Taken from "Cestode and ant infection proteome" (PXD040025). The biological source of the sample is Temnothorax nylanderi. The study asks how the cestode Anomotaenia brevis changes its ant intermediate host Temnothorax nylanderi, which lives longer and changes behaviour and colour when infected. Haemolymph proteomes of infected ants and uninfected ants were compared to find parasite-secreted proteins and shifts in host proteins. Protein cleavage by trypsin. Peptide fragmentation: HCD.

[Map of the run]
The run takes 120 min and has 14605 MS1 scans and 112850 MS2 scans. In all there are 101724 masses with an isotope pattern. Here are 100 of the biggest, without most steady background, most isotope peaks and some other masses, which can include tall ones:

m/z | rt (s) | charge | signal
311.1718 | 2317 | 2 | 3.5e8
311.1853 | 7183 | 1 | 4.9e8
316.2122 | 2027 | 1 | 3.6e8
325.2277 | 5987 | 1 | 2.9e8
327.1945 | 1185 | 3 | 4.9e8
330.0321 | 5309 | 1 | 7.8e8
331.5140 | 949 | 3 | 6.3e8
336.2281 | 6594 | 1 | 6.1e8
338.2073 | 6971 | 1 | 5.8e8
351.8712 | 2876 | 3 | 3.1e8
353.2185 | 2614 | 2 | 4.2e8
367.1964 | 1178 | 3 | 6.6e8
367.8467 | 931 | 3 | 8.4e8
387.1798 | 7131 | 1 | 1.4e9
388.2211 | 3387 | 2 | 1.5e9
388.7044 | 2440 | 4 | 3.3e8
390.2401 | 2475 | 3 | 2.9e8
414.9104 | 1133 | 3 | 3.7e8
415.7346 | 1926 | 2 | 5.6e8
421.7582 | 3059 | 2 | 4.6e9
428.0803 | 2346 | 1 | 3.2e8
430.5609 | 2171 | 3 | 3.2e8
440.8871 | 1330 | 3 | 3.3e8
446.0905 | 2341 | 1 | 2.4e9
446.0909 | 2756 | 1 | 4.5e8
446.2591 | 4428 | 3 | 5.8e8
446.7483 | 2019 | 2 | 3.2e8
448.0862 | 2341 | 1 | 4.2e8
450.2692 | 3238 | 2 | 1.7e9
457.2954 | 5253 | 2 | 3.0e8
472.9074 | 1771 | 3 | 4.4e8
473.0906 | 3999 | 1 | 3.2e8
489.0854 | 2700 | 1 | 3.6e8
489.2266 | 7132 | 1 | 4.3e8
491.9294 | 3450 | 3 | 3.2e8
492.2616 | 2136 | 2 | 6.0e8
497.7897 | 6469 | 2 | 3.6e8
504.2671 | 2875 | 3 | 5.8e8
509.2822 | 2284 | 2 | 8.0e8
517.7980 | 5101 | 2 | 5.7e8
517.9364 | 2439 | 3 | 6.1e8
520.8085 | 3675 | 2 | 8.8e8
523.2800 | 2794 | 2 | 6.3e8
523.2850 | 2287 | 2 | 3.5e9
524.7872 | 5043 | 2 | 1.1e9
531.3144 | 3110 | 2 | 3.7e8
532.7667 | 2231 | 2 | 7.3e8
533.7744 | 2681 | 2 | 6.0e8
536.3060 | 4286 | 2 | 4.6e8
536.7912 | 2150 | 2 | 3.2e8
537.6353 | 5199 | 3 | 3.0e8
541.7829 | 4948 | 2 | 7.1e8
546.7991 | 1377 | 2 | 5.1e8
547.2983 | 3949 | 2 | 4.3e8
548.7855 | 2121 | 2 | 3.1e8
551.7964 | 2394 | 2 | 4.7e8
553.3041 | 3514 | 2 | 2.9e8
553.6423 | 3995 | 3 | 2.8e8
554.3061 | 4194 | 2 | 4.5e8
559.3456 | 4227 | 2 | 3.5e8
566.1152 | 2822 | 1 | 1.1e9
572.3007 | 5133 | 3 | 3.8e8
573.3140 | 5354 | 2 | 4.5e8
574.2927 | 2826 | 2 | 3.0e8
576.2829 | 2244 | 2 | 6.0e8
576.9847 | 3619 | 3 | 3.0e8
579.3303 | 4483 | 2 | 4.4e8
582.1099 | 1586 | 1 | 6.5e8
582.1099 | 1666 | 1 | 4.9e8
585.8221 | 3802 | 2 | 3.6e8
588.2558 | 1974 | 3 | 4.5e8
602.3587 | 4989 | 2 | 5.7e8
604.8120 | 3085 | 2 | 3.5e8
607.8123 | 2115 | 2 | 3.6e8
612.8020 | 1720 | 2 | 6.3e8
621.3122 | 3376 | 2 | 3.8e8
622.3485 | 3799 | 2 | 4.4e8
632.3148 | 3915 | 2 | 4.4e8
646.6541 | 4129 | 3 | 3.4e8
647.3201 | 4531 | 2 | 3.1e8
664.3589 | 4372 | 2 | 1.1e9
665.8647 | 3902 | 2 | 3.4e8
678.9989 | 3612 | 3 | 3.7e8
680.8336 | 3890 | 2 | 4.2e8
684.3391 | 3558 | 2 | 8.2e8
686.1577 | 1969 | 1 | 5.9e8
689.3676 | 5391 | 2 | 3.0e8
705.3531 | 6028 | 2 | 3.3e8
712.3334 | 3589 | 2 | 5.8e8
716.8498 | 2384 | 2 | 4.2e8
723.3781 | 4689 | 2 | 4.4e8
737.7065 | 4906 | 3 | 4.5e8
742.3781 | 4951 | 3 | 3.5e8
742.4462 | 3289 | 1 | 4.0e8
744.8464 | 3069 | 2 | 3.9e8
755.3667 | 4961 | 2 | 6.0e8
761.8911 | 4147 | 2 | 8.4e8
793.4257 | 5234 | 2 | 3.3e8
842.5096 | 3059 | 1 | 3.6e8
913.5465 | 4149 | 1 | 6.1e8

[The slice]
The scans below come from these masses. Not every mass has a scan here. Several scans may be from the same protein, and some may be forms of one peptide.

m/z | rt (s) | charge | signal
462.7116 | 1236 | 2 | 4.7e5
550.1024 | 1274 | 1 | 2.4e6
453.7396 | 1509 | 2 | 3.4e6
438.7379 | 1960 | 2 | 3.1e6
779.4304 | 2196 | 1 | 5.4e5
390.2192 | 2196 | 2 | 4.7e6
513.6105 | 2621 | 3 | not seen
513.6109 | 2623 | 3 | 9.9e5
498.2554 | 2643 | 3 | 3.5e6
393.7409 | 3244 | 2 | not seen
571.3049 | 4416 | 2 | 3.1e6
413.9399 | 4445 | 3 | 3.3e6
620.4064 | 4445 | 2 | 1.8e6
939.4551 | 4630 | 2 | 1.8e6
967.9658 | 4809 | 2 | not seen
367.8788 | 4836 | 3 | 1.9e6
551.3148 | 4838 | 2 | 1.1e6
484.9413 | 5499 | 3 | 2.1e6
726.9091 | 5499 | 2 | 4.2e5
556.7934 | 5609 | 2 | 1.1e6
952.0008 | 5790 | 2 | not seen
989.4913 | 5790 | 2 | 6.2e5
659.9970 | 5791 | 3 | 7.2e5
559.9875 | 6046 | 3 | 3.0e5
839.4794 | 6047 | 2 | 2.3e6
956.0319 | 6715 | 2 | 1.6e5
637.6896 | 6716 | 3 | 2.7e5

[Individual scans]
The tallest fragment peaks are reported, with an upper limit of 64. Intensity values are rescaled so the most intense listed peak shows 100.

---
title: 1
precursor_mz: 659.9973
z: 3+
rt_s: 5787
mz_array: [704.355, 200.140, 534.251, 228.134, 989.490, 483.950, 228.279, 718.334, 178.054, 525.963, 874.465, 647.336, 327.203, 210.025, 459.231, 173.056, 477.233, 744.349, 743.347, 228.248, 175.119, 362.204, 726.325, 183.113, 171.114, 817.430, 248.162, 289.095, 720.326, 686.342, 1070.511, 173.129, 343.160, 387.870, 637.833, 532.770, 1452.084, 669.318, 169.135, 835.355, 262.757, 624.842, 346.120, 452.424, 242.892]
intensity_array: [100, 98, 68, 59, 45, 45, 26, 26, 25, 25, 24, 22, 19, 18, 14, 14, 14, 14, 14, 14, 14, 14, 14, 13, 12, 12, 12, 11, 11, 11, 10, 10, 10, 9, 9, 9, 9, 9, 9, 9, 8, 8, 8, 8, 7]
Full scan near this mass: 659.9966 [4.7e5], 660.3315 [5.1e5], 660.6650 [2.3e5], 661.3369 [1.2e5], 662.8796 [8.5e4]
Likeliest peptide: NIVAC[+57.0215]GAGFVDGLGLGDNTK [near certain, 99%]
Source protein: Glycerol-3-phosphate dehydrogenase [NAD(+)] (LOC112467684, A0A6J1RAX0, Temnothorax curvispinosus)
Explained peaks: 171.114 -> int. VA, 173.056 -> int. DG, 200.140 -> a2, 228.134 -> b2, 248.162 -> y2, 289.095 -> int. AC[+57.0215]G, 327.203 -> b3, 343.160 -> int. DGLG, 346.120 -> int. C[+57.0215]GAG, 362.204 -> y3, 477.233 -> y4, 534.251 -> y5, 637.833 -> y13-H2O(2+), 647.336 -> y6, 686.342 -> b7, 704.355 -> y7, 726.325 -> b8-NH3, 743.347 -> b8, 817.430 -> y8, 874.465 -> y9, 989.490 -> b10

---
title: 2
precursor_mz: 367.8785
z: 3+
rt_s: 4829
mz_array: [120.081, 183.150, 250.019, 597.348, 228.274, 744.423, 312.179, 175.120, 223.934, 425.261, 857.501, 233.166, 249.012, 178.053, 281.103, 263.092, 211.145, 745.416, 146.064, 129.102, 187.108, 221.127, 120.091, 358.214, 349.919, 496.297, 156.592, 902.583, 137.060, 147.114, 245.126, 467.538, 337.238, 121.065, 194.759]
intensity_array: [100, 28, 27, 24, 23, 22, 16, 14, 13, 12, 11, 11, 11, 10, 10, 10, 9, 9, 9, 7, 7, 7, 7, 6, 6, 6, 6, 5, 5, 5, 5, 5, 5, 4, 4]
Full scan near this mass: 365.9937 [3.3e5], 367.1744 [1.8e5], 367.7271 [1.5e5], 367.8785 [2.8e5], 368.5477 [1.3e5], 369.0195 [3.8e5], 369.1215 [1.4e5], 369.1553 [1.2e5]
Likeliest peptide: FPLFTAIHR [near certain, 99%]
Source protein: Glycerol-3-phosphate dehydrogenase [NAD(+)] (LOC112467684, A0A6J1RAX0, Temnothorax curvispinosus)
Explained peaks: 120.081 -> immonium F, 156.592 -> y2(2+), 175.120 -> y1, 183.150 -> int. PL-CO, 211.145 -> int. PL, 245.126 -> b2, 312.179 -> y2, 358.214 -> b3, 425.261 -> y3, 496.297 -> y4, 597.348 -> y5, 744.423 -> y6, 857.501 -> y7

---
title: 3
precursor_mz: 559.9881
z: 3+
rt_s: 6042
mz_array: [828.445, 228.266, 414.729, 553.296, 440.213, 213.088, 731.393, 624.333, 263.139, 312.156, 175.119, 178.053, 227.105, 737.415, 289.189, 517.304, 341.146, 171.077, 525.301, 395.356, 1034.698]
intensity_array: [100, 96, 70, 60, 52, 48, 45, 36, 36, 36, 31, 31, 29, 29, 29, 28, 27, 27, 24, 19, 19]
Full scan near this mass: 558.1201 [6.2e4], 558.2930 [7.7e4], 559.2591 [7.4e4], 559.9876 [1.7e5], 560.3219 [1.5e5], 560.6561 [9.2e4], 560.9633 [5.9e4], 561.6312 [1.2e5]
Likeliest peptide: IPENVIAIPDVVEAAK [very likely, 90%]
Source protein: Glycerol-3-phosphate dehydrogenase [NAD(+)] (LOC112467684, A0A6J1RAX0, Temnothorax curvispinosus)
Explained peaks: 213.088 -> int. PD, 227.105 -> int. PE, 289.189 -> y3, 312.156 -> int. PDV, 341.146 -> int. PEN, 414.729 -> y8(2+), 440.213 -> int. PENV, 517.304 -> y5, 525.301 -> a5, 553.296 -> b5, 624.333 -> int. PENVIA, 731.393 -> y7, 737.415 -> b7, 828.445 -> y8

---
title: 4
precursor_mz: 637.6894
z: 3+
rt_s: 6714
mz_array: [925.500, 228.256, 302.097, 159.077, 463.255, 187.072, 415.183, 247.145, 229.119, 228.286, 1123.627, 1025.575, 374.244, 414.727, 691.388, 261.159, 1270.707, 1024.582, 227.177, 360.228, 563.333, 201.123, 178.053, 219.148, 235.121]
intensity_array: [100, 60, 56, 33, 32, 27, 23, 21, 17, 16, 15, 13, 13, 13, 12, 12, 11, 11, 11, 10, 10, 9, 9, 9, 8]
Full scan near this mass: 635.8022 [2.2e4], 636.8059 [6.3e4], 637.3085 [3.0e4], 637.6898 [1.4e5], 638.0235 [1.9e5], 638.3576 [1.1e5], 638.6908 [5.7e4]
Likeliest peptide: DADILIFVVPHQFIQR [near certain, 99%]
Source protein: Glycerol-3-phosphate dehydrogenase [NAD(+)] (LOC112467684, A0A6J1RAX0, Temnothorax curvispinosus)
Explained peaks: 159.077 -> a2, 187.072 -> b2, 201.123 -> int. DI-CO, 219.148 -> int. FV-CO, 227.177 -> int. IL, 229.119 -> int. DI, 235.121 -> int. PH, 247.145 -> int. FV, 261.159 -> int. IF, 302.097 -> b3, 360.228 -> int. IFV, 374.244 -> int. LIF, 414.727 -> y6(2+), 415.183 -> b4, 463.255 -> y7(2+), 563.333 -> y4, 691.388 -> y5, 925.500 -> y7, 1024.582 -> y8, 1123.627 -> y9, 1270.707 -> y10

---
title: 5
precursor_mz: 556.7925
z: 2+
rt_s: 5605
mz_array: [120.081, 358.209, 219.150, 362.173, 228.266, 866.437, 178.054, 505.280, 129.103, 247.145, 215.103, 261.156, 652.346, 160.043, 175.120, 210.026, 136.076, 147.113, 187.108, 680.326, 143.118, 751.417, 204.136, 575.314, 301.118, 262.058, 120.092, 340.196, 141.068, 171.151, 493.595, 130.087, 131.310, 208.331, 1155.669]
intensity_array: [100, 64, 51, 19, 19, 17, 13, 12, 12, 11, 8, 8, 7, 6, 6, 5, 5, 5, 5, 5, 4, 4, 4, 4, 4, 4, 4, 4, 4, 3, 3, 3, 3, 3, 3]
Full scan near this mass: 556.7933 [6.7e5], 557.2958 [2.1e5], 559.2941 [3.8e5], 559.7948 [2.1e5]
Likeliest peptide: FVDVFFPGGK [near certain, 99%]
Source protein: Glycerol-3-phosphate dehydrogenase [NAD(+)] (LOC112467684, A0A6J1RAX0, Temnothorax curvispinosus)
Explained peaks: 120.081 -> immonium F, 129.103 -> y1-H2O, 130.087 -> y1-NH3, 147.113 -> y1, 187.108 -> y2-NH3, 204.136 -> y2, 215.103 -> int. VD, 219.150 -> a2, 247.145 -> b2, 261.156 -> y3, 340.196 -> y4-H2O, 358.209 -> y4, 362.173 -> b3, 505.280 -> y5, 652.346 -> y6, 751.417 -> y7, 866.437 -> y8

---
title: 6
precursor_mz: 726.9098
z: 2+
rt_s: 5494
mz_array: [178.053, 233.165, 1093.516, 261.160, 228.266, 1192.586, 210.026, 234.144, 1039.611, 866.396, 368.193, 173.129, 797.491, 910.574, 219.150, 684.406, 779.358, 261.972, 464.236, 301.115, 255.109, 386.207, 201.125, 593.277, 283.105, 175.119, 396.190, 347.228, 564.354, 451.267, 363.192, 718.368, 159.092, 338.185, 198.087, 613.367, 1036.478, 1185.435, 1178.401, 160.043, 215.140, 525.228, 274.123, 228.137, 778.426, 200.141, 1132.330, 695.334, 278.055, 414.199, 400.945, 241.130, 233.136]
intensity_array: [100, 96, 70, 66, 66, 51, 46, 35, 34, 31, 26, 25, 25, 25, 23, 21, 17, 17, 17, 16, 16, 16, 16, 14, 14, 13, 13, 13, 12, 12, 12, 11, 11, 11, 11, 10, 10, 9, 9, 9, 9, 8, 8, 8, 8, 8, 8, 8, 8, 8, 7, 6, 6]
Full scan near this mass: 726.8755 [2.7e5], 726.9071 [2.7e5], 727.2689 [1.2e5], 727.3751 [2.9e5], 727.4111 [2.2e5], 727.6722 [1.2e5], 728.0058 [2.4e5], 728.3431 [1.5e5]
Likeliest peptide: EGGGIELISHIISK [very likely, 95%]
Source protein: Glycerol-3-phosphate dehydrogenase [NAD(+)] (LOC112467684, A0A6J1RAX0, Temnothorax curvispinosus)
Explained peaks: 234.144 -> y2, 283.105 -> b4-H2O, 301.115 -> b4, 347.228 -> y3, 386.207 -> a5, 396.190 -> b5-H2O, 414.199 -> b5, 525.228 -> b6-H2O, 684.406 -> y6, 797.491 -> y7, 910.574 -> y8, 1039.611 -> y9

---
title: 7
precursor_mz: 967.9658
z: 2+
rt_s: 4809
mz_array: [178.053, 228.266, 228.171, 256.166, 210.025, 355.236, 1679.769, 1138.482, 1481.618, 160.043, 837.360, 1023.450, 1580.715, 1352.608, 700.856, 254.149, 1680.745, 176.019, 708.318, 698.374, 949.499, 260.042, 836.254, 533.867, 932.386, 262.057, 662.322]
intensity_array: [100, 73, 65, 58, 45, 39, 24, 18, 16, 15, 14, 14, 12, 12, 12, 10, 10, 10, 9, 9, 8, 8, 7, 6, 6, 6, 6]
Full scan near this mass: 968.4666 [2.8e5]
Likeliest peptide: [+57.0215]-VVVVEDVDSVEC[+57.0215]C[+57.0215]GALK [likely, 70%]; else something unlisted [long shot, 30%]
Source protein: Glycerol-3-phosphate dehydrogenase [NAD(+)] (LOC112467684, A0A6J1RAX0, Temnothorax curvispinosus), if the peptide is right
Explained peaks: 228.171 -> a2, 256.166 -> b2, 355.236 -> b3, 698.374 -> b6, 708.318 -> y6, 837.360 -> y7, 1023.450 -> y9, 1138.482 -> y10, 1352.608 -> y12, 1481.618 -> y13, 1580.715 -> y14, 1679.769 -> y15

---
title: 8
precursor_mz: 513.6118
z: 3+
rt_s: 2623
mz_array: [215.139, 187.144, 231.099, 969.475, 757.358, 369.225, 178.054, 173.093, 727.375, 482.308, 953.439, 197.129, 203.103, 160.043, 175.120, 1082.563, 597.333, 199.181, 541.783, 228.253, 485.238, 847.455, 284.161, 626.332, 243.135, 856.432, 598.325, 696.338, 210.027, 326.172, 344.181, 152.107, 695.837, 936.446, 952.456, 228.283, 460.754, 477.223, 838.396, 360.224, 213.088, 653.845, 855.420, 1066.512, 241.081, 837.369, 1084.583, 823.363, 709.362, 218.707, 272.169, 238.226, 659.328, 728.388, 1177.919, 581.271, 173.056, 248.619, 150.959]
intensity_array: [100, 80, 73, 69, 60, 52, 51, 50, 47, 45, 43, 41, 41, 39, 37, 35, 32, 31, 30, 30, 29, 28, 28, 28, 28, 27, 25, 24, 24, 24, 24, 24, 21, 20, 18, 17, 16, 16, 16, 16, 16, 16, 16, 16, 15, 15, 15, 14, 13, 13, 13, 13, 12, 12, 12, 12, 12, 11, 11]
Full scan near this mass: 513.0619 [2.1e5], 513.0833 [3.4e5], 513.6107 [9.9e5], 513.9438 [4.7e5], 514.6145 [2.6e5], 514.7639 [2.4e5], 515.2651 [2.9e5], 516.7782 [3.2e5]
Likeliest peptide: LTEIINQTHENVK [near certain, 99%]
Source protein: Glycerol-3-phosphate dehydrogenase [NAD(+)] (LOC112467684, A0A6J1RAX0, Temnothorax curvispinosus)
Explained peaks: 187.144 -> a2, 197.129 -> b2-H2O, 215.139 -> b2, 326.172 -> b3-H2O, 344.181 -> b3, 360.224 -> y3, 485.238 -> y8(2+), 541.783 -> y9(2+), 598.325 -> y10(2+), 626.332 -> y5, 653.845 -> y11-H2O(2+), 709.362 -> y6-H2O, 727.375 -> y6, 838.396 -> y7-NH3, 855.420 -> y7, 952.456 -> y8-NH3, 969.475 -> y8, 1082.563 -> y9

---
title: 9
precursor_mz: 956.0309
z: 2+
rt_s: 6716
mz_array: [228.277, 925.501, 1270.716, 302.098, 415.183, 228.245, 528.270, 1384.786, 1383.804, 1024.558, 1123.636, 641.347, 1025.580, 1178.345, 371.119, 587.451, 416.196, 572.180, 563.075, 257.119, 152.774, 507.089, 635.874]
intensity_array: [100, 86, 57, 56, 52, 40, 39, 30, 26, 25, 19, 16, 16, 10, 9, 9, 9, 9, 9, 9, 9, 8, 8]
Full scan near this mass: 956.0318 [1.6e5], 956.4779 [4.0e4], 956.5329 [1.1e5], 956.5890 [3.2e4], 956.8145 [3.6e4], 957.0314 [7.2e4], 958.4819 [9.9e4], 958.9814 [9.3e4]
The same neutral mass as scan 4, in a different charge state and at about the same time. Recurring here: that scan's b3, b4, y7, y9 and y10.
Likeliest peptide: DADILIFVVPHQFIQR [very likely, 90%]
Source protein: Glycerol-3-phosphate dehydrogenase [NAD(+)] (LOC112467684, A0A6J1RAX0, Temnothorax curvispinosus)
Explained peaks: 302.098 -> b3, 415.183 -> b4, 528.270 -> b5, 641.347 -> b6, 925.501 -> y7, 1024.558 -> y8, 1123.636 -> y9, 1270.716 -> y10, 1383.804 -> y11

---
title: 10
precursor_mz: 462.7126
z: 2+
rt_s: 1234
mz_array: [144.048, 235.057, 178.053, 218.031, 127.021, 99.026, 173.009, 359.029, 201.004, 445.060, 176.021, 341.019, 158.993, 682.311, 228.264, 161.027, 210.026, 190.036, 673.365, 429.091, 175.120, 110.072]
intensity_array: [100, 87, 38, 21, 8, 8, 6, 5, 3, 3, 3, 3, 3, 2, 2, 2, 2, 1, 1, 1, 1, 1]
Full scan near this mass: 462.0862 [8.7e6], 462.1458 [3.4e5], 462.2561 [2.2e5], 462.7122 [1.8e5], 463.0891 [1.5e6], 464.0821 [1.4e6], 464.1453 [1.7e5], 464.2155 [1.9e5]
Likeliest peptide: NQSSFADR [long shot, 35%]; else something unlisted [likely, 65%]
Source protein: Glycerol-3-phosphate dehydrogenase [NAD(+)] (LOC112467684, A0A6J1RAX0, Temnothorax curvispinosus), if the peptide is right
Explained peaks: 175.120 -> y1, 682.311 -> y6

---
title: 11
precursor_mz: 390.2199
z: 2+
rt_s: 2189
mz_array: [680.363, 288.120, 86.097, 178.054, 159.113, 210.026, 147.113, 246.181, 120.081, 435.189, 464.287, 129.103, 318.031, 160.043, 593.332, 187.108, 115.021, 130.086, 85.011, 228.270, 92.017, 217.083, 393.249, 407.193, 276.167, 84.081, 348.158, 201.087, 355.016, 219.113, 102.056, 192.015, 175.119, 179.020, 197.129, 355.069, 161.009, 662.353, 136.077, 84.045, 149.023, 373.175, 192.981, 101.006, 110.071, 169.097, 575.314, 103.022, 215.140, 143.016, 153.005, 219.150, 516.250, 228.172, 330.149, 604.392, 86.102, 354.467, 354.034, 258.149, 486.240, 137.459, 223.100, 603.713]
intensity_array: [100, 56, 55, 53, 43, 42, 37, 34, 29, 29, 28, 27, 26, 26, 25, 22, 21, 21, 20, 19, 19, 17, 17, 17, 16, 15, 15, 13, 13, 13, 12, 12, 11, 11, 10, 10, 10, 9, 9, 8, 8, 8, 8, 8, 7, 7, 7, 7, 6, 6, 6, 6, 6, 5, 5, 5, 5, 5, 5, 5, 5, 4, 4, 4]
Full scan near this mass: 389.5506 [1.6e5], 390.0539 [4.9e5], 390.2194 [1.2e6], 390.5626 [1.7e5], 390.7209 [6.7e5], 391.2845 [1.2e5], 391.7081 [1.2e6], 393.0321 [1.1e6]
Likeliest peptide: VSEAFVK [near certain, 99%]
Source protein: Glycerol-3-phosphate dehydrogenase [NAD(+)] (LOC112467684, A0A6J1RAX0, Temnothorax curvispinosus)
Explained peaks: 84.045 -> immonium E-H2O, 84.081 -> immonium K-NH3, 102.056 -> immonium E, 120.081 -> immonium F, 129.103 -> y1-H2O, 130.086 -> y1-NH3, 147.113 -> y1, 159.113 -> a2, 169.097 -> b2-H2O, 187.108 -> b2, 228.172 -> y2-H2O, 246.181 -> y2, 288.120 -> int. SEA, 348.158 -> int. EAF, 393.249 -> y3, 435.189 -> int. SEAF, 464.287 -> y4, 516.250 -> b5-H2O, 575.314 -> y5-H2O, 593.332 -> y5, 662.353 -> y6-H2O, 680.363 -> y6

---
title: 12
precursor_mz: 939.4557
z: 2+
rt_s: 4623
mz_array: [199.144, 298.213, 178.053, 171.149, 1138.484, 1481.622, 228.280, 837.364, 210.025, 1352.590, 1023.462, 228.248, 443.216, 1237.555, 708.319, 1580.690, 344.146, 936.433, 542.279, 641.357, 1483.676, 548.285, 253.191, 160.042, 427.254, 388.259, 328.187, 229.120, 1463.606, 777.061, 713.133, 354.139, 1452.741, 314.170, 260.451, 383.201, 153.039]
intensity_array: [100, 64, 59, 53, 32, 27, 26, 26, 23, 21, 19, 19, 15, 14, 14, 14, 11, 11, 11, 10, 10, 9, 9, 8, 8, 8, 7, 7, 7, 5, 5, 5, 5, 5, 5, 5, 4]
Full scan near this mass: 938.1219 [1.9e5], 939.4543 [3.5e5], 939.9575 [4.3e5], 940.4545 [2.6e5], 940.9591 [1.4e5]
Likeliest peptide: VVVVEDVDSVEC[+57.0215]C[+57.0215]GALK [near certain, 99%]
Source protein: Glycerol-3-phosphate dehydrogenase [NAD(+)] (LOC112467684, A0A6J1RAX0, Temnothorax curvispinosus)
Explained peaks: 171.149 -> a2, 199.144 -> b2, 229.120 -> int. VE, 298.213 -> b3, 328.187 -> int. VVE, 344.146 -> int. VED, 388.259 -> y4, 427.254 -> int. VVVE, 443.216 -> int. VVED, 548.285 -> y5, 641.357 -> b6, 708.319 -> y6, 837.364 -> y7, 936.433 -> y8, 1023.462 -> y9, 1138.484 -> y10, 1237.555 -> y11, 1352.590 -> y12, 1463.606 -> y13-H2O, 1481.622 -> y13, 1580.690 -> y14

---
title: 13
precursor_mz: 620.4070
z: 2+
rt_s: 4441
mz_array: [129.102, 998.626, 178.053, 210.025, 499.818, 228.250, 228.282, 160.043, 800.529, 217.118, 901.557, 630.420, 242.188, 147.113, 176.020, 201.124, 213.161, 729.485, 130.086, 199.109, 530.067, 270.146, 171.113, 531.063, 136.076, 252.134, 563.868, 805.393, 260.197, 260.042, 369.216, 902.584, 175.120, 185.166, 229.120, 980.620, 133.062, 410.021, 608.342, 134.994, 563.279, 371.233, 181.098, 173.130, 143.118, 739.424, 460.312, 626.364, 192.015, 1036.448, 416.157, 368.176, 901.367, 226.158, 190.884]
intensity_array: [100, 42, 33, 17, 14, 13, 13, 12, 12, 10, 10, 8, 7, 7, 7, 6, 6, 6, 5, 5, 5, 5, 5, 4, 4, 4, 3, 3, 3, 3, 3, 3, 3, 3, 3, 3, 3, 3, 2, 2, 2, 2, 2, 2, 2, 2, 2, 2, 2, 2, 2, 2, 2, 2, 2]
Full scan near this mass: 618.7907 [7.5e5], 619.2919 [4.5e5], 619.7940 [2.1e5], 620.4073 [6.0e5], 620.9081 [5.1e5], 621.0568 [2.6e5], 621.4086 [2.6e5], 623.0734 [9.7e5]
Likeliest peptide: IKPTAVGLSLIK [near certain, 99%]
Source protein: Glycerol-3-phosphate dehydrogenase [NAD(+)] (LOC112467684, A0A6J1RAX0, Temnothorax curvispinosus)
Explained peaks: 129.102 -> y1-H2O, 130.086 -> y1-NH3, 147.113 -> y1, 242.188 -> b2, 252.134 -> int. PTA-H2O, 260.197 -> y2, 270.146 -> int. PTA, 369.216 -> int. PTAV, 371.233 -> int. GLSL, 460.312 -> y4, 499.818 -> y10(2+), 563.868 -> y11(2+), 630.420 -> y6, 729.485 -> y7, 800.529 -> y8, 980.620 -> b10, 998.626 -> y10

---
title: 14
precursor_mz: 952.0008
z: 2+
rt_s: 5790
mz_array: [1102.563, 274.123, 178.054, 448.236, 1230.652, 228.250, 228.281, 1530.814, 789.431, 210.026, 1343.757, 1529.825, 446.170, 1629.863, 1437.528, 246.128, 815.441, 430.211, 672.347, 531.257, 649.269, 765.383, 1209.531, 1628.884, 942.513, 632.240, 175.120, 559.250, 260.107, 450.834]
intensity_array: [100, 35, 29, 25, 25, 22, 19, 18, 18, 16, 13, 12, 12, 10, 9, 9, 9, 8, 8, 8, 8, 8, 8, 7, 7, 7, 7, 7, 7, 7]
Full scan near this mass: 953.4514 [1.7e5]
Likeliest peptide: IC[+57.0215]VGELKPTDLIDC[+57.0215]IR via the M+1 peak [near certain, 99%]
Source protein: a variant or close relative of Glycerol-3-phosphate dehydrogenase [NAD(+)] (LOC112467684, A0A6J1RAX0, Temnothorax curvispinosus)
Explained peaks: 175.120 -> y1, 246.128 -> a2, 260.107 -> int. C[+57.0215]V, 274.123 -> b2, 430.211 -> b4, 446.170 -> int. C[+57.0215]VGE, 448.236 -> y3, 559.250 -> b5, 672.347 -> b6, 789.431 -> y6, 1102.563 -> y9, 1230.652 -> y10, 1343.757 -> y11, 1529.825 -> y13, 1628.884 -> y14

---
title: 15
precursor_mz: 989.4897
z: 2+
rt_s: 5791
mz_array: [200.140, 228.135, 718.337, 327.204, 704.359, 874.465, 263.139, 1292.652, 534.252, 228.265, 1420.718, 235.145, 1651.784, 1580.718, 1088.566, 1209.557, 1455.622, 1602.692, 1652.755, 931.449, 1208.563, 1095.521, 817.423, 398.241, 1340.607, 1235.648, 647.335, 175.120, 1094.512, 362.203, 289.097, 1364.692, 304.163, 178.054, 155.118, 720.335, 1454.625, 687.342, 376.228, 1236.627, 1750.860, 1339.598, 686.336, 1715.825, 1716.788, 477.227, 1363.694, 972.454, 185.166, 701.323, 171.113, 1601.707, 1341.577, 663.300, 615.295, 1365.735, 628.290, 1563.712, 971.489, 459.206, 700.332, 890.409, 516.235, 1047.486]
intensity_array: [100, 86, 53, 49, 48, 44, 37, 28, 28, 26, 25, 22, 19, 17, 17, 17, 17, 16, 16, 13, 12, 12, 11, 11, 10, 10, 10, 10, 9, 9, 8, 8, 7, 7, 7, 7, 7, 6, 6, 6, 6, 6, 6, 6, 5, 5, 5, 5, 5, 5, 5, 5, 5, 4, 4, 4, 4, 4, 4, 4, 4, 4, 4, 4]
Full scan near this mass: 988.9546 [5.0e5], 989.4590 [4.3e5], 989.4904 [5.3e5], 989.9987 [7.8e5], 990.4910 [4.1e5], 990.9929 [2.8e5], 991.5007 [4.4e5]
The same neutral mass as scan 1, at another charge and at about the same time. Recurring here: scan 1's b3, b7, y3, y4, y5, y6, y7 and y9.
Likeliest peptide: NIVAC[+57.0215]GAGFVDGLGLGDNTK [near certain, 99%]
Source protein: Glycerol-3-phosphate dehydrogenase [NAD(+)] (LOC112467684, A0A6J1RAX0, Temnothorax curvispinosus)
Explained peaks: 171.113 -> int. VA, 200.140 -> a2, 228.135 -> b2, 289.097 -> int. AC[+57.0215]G, 327.204 -> b3, 362.203 -> y3, 398.241 -> b4, 477.227 -> y4, 516.235 -> y5-H2O, 534.252 -> y5, 615.295 -> b6, 647.335 -> y6, 686.336 -> b7, 687.342 -> y7-NH3, 704.359 -> y7, 874.465 -> y9, 890.409 -> b9, 971.489 -> b10-H2O, 972.454 -> b10-NH3, 1088.566 -> y11, 1235.648 -> y12, 1292.652 -> y13, 1363.694 -> y14, 1364.692 -> y14 iso1, 1420.718 -> y15, 1563.712 -> y16-NH3, 1580.718 -> y16, 1651.784 -> y17, 1750.860 -> y18

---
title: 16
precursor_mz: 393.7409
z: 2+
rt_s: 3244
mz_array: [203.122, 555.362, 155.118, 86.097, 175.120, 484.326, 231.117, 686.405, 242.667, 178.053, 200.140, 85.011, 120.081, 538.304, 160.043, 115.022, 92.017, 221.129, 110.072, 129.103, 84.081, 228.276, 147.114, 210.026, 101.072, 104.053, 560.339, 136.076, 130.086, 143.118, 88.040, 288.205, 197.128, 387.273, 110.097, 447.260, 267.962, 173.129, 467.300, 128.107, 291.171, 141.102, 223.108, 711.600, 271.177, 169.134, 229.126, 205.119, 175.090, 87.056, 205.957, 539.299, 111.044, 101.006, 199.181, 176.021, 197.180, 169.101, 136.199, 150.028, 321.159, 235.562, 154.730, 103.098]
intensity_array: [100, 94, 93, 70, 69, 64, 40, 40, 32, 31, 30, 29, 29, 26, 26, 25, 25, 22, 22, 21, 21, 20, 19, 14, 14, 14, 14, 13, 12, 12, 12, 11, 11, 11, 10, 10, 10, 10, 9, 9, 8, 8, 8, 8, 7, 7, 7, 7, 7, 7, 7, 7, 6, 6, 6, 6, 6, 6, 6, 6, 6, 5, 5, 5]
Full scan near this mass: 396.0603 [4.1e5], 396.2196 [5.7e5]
Likeliest peptide: VMAPVLR via the M+1 peak [near certain, 99%]
Source protein: Glycerol-3-phosphate dehydrogenase [NAD(+)] (LOC112467684, A0A6J1RAX0, Temnothorax curvispinosus)
Explained peaks: 86.097 -> immonium L/I, 104.053 -> immonium M, 169.134 -> int. PV-CO, 175.120 -> y1, 197.128 -> int. PV, 203.122 -> a2, 231.117 -> b2, 242.667 -> y4(2+), 271.177 -> y2-NH3, 288.205 -> y2, 387.273 -> y3, 467.300 -> y4-NH3, 484.326 -> y4, 555.362 -> y5, 686.405 -> y6

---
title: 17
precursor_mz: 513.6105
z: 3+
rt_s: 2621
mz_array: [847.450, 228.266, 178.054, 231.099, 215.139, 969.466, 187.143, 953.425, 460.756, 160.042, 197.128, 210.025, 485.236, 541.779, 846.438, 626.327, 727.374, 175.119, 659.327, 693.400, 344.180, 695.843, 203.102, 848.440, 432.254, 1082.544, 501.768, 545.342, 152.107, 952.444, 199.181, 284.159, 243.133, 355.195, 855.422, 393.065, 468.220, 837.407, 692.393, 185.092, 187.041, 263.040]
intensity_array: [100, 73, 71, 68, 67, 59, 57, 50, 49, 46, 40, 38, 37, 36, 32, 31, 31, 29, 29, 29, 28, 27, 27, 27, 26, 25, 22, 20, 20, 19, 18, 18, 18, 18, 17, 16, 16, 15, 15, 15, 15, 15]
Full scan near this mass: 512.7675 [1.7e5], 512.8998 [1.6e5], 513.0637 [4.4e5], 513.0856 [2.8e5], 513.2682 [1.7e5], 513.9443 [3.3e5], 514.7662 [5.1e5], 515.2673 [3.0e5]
Same precursor as scan 8 and at about the same time. The peaks in common include that scan's b3, y5, y6, y7, y8, y8(2+), y9 and y9(2+).
Likeliest peptide: LTEIINQTHENVK [near certain, 99%]
Source protein: Glycerol-3-phosphate dehydrogenase [NAD(+)] (LOC112467684, A0A6J1RAX0, Temnothorax curvispinosus)
Explained peaks: 187.143 -> a2, 197.128 -> b2-H2O, 215.139 -> b2, 344.180 -> b3, 485.236 -> y8(2+), 541.779 -> y9(2+), 626.327 -> y5, 727.374 -> y6, 837.407 -> y7-H2O, 855.422 -> y7, 952.444 -> y8-NH3, 969.466 -> y8, 1082.544 -> y9

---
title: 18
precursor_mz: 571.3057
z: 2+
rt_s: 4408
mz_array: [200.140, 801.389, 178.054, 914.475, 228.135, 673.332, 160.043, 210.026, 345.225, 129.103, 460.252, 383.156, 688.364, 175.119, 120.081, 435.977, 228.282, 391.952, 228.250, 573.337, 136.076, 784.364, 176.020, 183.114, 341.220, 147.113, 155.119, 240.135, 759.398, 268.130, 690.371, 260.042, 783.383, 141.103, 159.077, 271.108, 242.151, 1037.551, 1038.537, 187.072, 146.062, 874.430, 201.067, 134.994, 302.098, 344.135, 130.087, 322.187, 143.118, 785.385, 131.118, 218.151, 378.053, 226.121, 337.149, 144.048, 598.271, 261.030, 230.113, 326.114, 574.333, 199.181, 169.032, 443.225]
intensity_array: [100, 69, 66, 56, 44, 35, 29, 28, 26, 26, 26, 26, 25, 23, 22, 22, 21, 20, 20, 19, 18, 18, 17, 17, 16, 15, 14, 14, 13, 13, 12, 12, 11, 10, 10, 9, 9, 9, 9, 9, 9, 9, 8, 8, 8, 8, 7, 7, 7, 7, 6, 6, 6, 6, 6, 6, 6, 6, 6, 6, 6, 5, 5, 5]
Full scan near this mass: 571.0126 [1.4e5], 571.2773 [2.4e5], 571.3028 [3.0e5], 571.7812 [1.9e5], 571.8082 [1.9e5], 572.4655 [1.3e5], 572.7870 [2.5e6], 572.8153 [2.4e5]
Likeliest peptide: NLIQTSYFR [very likely, 85%]; else something unlisted [long shot, 15%]
Source protein: Glycerol-3-phosphate dehydrogenase [NAD(+)] (LOC112467684, A0A6J1RAX0, Temnothorax curvispinosus)
Explained peaks: 120.081 -> immonium F, 136.076 -> immonium Y, 175.119 -> y1, 200.140 -> a2, 228.135 -> b2, 322.187 -> y2, 341.220 -> b3, 673.332 -> y5, 783.383 -> y6-H2O, 784.364 -> y6-NH3, 801.389 -> y6, 914.475 -> y7

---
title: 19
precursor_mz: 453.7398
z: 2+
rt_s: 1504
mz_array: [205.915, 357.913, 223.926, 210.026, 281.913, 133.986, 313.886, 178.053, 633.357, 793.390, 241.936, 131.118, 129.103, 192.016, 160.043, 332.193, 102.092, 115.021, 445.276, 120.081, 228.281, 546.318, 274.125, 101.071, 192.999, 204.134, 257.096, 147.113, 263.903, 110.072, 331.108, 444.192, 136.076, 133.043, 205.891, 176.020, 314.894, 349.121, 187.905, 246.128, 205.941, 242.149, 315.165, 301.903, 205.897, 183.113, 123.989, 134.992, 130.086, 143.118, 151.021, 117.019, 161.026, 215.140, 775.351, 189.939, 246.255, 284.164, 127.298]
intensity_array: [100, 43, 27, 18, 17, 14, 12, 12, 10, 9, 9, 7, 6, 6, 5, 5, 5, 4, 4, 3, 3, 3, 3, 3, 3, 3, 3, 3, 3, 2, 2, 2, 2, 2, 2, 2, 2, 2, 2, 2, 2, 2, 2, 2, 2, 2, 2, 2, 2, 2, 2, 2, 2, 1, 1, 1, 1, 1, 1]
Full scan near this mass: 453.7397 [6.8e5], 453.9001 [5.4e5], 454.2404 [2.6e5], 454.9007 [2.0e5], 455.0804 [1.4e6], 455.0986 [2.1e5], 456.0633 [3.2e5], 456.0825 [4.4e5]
Likeliest peptide: IC[+57.0215]STLQGK [very likely, 90%]
Source protein: Glycerol-3-phosphate dehydrogenase [NAD(+)] (LOC112467684, A0A6J1RAX0, Temnothorax curvispinosus)
Explained peaks: 101.071 -> immonium Q, 129.103 -> y1-H2O, 130.086 -> y1-NH3, 133.043 -> immonium C(cam), 147.113 -> y1, 204.134 -> y2, 246.128 -> a2, 274.125 -> b2, 315.165 -> y3-NH3, 332.193 -> y3, 444.192 -> b4-H2O, 445.276 -> y4, 633.357 -> y6, 793.390 -> y7

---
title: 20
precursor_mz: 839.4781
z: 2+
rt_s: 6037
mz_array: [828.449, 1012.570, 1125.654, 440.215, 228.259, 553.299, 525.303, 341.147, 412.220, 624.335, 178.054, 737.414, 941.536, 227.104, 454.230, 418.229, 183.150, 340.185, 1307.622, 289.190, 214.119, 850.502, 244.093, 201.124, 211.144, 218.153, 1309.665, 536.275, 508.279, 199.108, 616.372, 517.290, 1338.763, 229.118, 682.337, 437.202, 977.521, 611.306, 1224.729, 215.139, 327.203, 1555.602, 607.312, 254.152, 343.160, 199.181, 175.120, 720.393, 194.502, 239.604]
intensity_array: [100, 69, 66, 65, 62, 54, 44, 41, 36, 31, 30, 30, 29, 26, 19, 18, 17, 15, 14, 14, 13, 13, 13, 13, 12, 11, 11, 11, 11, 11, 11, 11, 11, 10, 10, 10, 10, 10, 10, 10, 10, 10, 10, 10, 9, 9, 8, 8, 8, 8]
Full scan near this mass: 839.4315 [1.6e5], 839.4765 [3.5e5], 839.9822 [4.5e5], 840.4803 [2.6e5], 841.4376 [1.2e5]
The same neutral mass as scan 3, at another charge and at about the same time. Shared peaks include scan 3's b5, b7, y3 and y8.
Likeliest peptide: IPENVIAIPDVVEAAK [near certain, 99%]
Source protein: Glycerol-3-phosphate dehydrogenase [NAD(+)] (LOC112467684, A0A6J1RAX0, Temnothorax curvispinosus)
Explained peaks: 183.150 -> a2, 199.108 -> int. PE-CO, 201.124 -> y2-NH3, 211.144 -> b2, 214.119 -> int. NV, 218.153 -> y2, 227.104 -> int. PE, 229.118 -> int. VE, 244.093 -> int. EN, 289.190 -> y3, 327.203 -> int. NVI, 340.185 -> b3, 341.147 -> int. PEN, 343.160 -> int. ENV, 418.229 -> y4, 437.202 -> b4-NH3, 440.215 -> int. PENV, 454.230 -> b4, 517.290 -> y5, 525.303 -> a5, 536.275 -> b5-NH3, 553.299 -> b5, 611.306 -> int. PDVVEA, 616.372 -> y6, 624.335 -> int. PENVIA, 720.393 -> b7-NH3, 737.414 -> b7, 828.449 -> y8, 850.502 -> b8, 941.536 -> y9, 1012.570 -> y10, 1125.654 -> y11, 1224.729 -> y12, 1338.763 -> y13

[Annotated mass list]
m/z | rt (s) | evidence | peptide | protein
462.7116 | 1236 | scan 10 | NQSSFADR (only a guess) | Glycerol-3-phosphate dehydrogenase [NAD(+)] (A0A6J1RAX0), if the peptide is right
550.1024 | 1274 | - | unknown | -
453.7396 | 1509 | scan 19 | IC[+57.0215]STLQGK | Glycerol-3-phosphate dehydrogenase [NAD(+)] (A0A6J1RAX0)
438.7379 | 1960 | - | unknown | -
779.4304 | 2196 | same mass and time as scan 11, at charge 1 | VSEAFVK | Glycerol-3-phosphate dehydrogenase [NAD(+)] (A0A6J1RAX0)
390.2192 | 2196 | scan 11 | VSEAFVK | Glycerol-3-phosphate dehydrogenase [NAD(+)] (A0A6J1RAX0)
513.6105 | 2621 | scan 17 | LTEIINQTHENVK | Glycerol-3-phosphate dehydrogenase [NAD(+)] (A0A6J1RAX0)
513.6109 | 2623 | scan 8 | LTEIINQTHENVK | Glycerol-3-phosphate dehydrogenase [NAD(+)] (A0A6J1RAX0)
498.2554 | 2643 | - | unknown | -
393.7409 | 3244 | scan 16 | VMAPVLR via the M+1 peak | Glycerol-3-phosphate dehydrogenase [NAD(+)] (A0A6J1RAX0)
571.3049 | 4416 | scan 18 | NLIQTSYFR | Glycerol-3-phosphate dehydrogenase [NAD(+)] (A0A6J1RAX0)
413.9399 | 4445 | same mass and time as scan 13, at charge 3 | IKPTAVGLSLIK | Glycerol-3-phosphate dehydrogenase [NAD(+)] (A0A6J1RAX0)
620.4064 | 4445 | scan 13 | IKPTAVGLSLIK | Glycerol-3-phosphate dehydrogenase [NAD(+)] (A0A6J1RAX0)
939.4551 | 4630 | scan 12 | VVVVEDVDSVEC[+57.0215]C[+57.0215]GALK | Glycerol-3-phosphate dehydrogenase [NAD(+)] (A0A6J1RAX0)
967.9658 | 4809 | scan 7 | [+57.0215]-VVVVEDVDSVEC[+57.0215]C[+57.0215]GALK (uncertain) | Glycerol-3-phosphate dehydrogenase [NAD(+)] (A0A6J1RAX0), if the peptide is right
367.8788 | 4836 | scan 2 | FPLFTAIHR | Glycerol-3-phosphate dehydrogenase [NAD(+)] (A0A6J1RAX0)
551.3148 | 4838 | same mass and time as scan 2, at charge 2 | FPLFTAIHR | Glycerol-3-phosphate dehydrogenase [NAD(+)] (A0A6J1RAX0)
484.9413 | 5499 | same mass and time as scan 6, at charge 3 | EGGGIELISHIISK | Glycerol-3-phosphate dehydrogenase [NAD(+)] (A0A6J1RAX0)
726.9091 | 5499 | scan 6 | EGGGIELISHIISK | Glycerol-3-phosphate dehydrogenase [NAD(+)] (A0A6J1RAX0)
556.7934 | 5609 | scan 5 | FVDVFFPGGK | Glycerol-3-phosphate dehydrogenase [NAD(+)] (A0A6J1RAX0)
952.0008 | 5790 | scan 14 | IC[+57.0215]VGELKPTDLIDC[+57.0215]IR via the M+1 peak | a variant or close relative of Glycerol-3-phosphate dehydrogenase [NAD(+)] (A0A6J1RAX0)
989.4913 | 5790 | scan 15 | NIVAC[+57.0215]GAGFVDGLGLGDNTK | Glycerol-3-phosphate dehydrogenase [NAD(+)] (A0A6J1RAX0)
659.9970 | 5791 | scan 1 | NIVAC[+57.0215]GAGFVDGLGLGDNTK | Glycerol-3-phosphate dehydrogenase [NAD(+)] (A0A6J1RAX0)
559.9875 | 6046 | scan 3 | IPENVIAIPDVVEAAK | Glycerol-3-phosphate dehydrogenase [NAD(+)] (A0A6J1RAX0)
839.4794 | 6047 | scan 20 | IPENVIAIPDVVEAAK | Glycerol-3-phosphate dehydrogenase [NAD(+)] (A0A6J1RAX0)
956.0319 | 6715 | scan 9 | DADILIFVVPHQFIQR | Glycerol-3-phosphate dehydrogenase [NAD(+)] (A0A6J1RAX0)
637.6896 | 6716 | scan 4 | DADILIFVVPHQFIQR | Glycerol-3-phosphate dehydrogenase [NAD(+)] (A0A6J1RAX0)

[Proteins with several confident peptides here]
- Scans 1, 2, 3, 4, 5, 6, 8, 9, 11, 12, 13, 14, 15, 16, 17, 18, 19 and 20: 14 peptides of Glycerol-3-phosphate dehydrogenase [NAD(+)] (LOC112467684, A0A6J1RAX0, Temnothorax curvispinosus) or of its close relatives. Scans 7 and 10 may belong here too.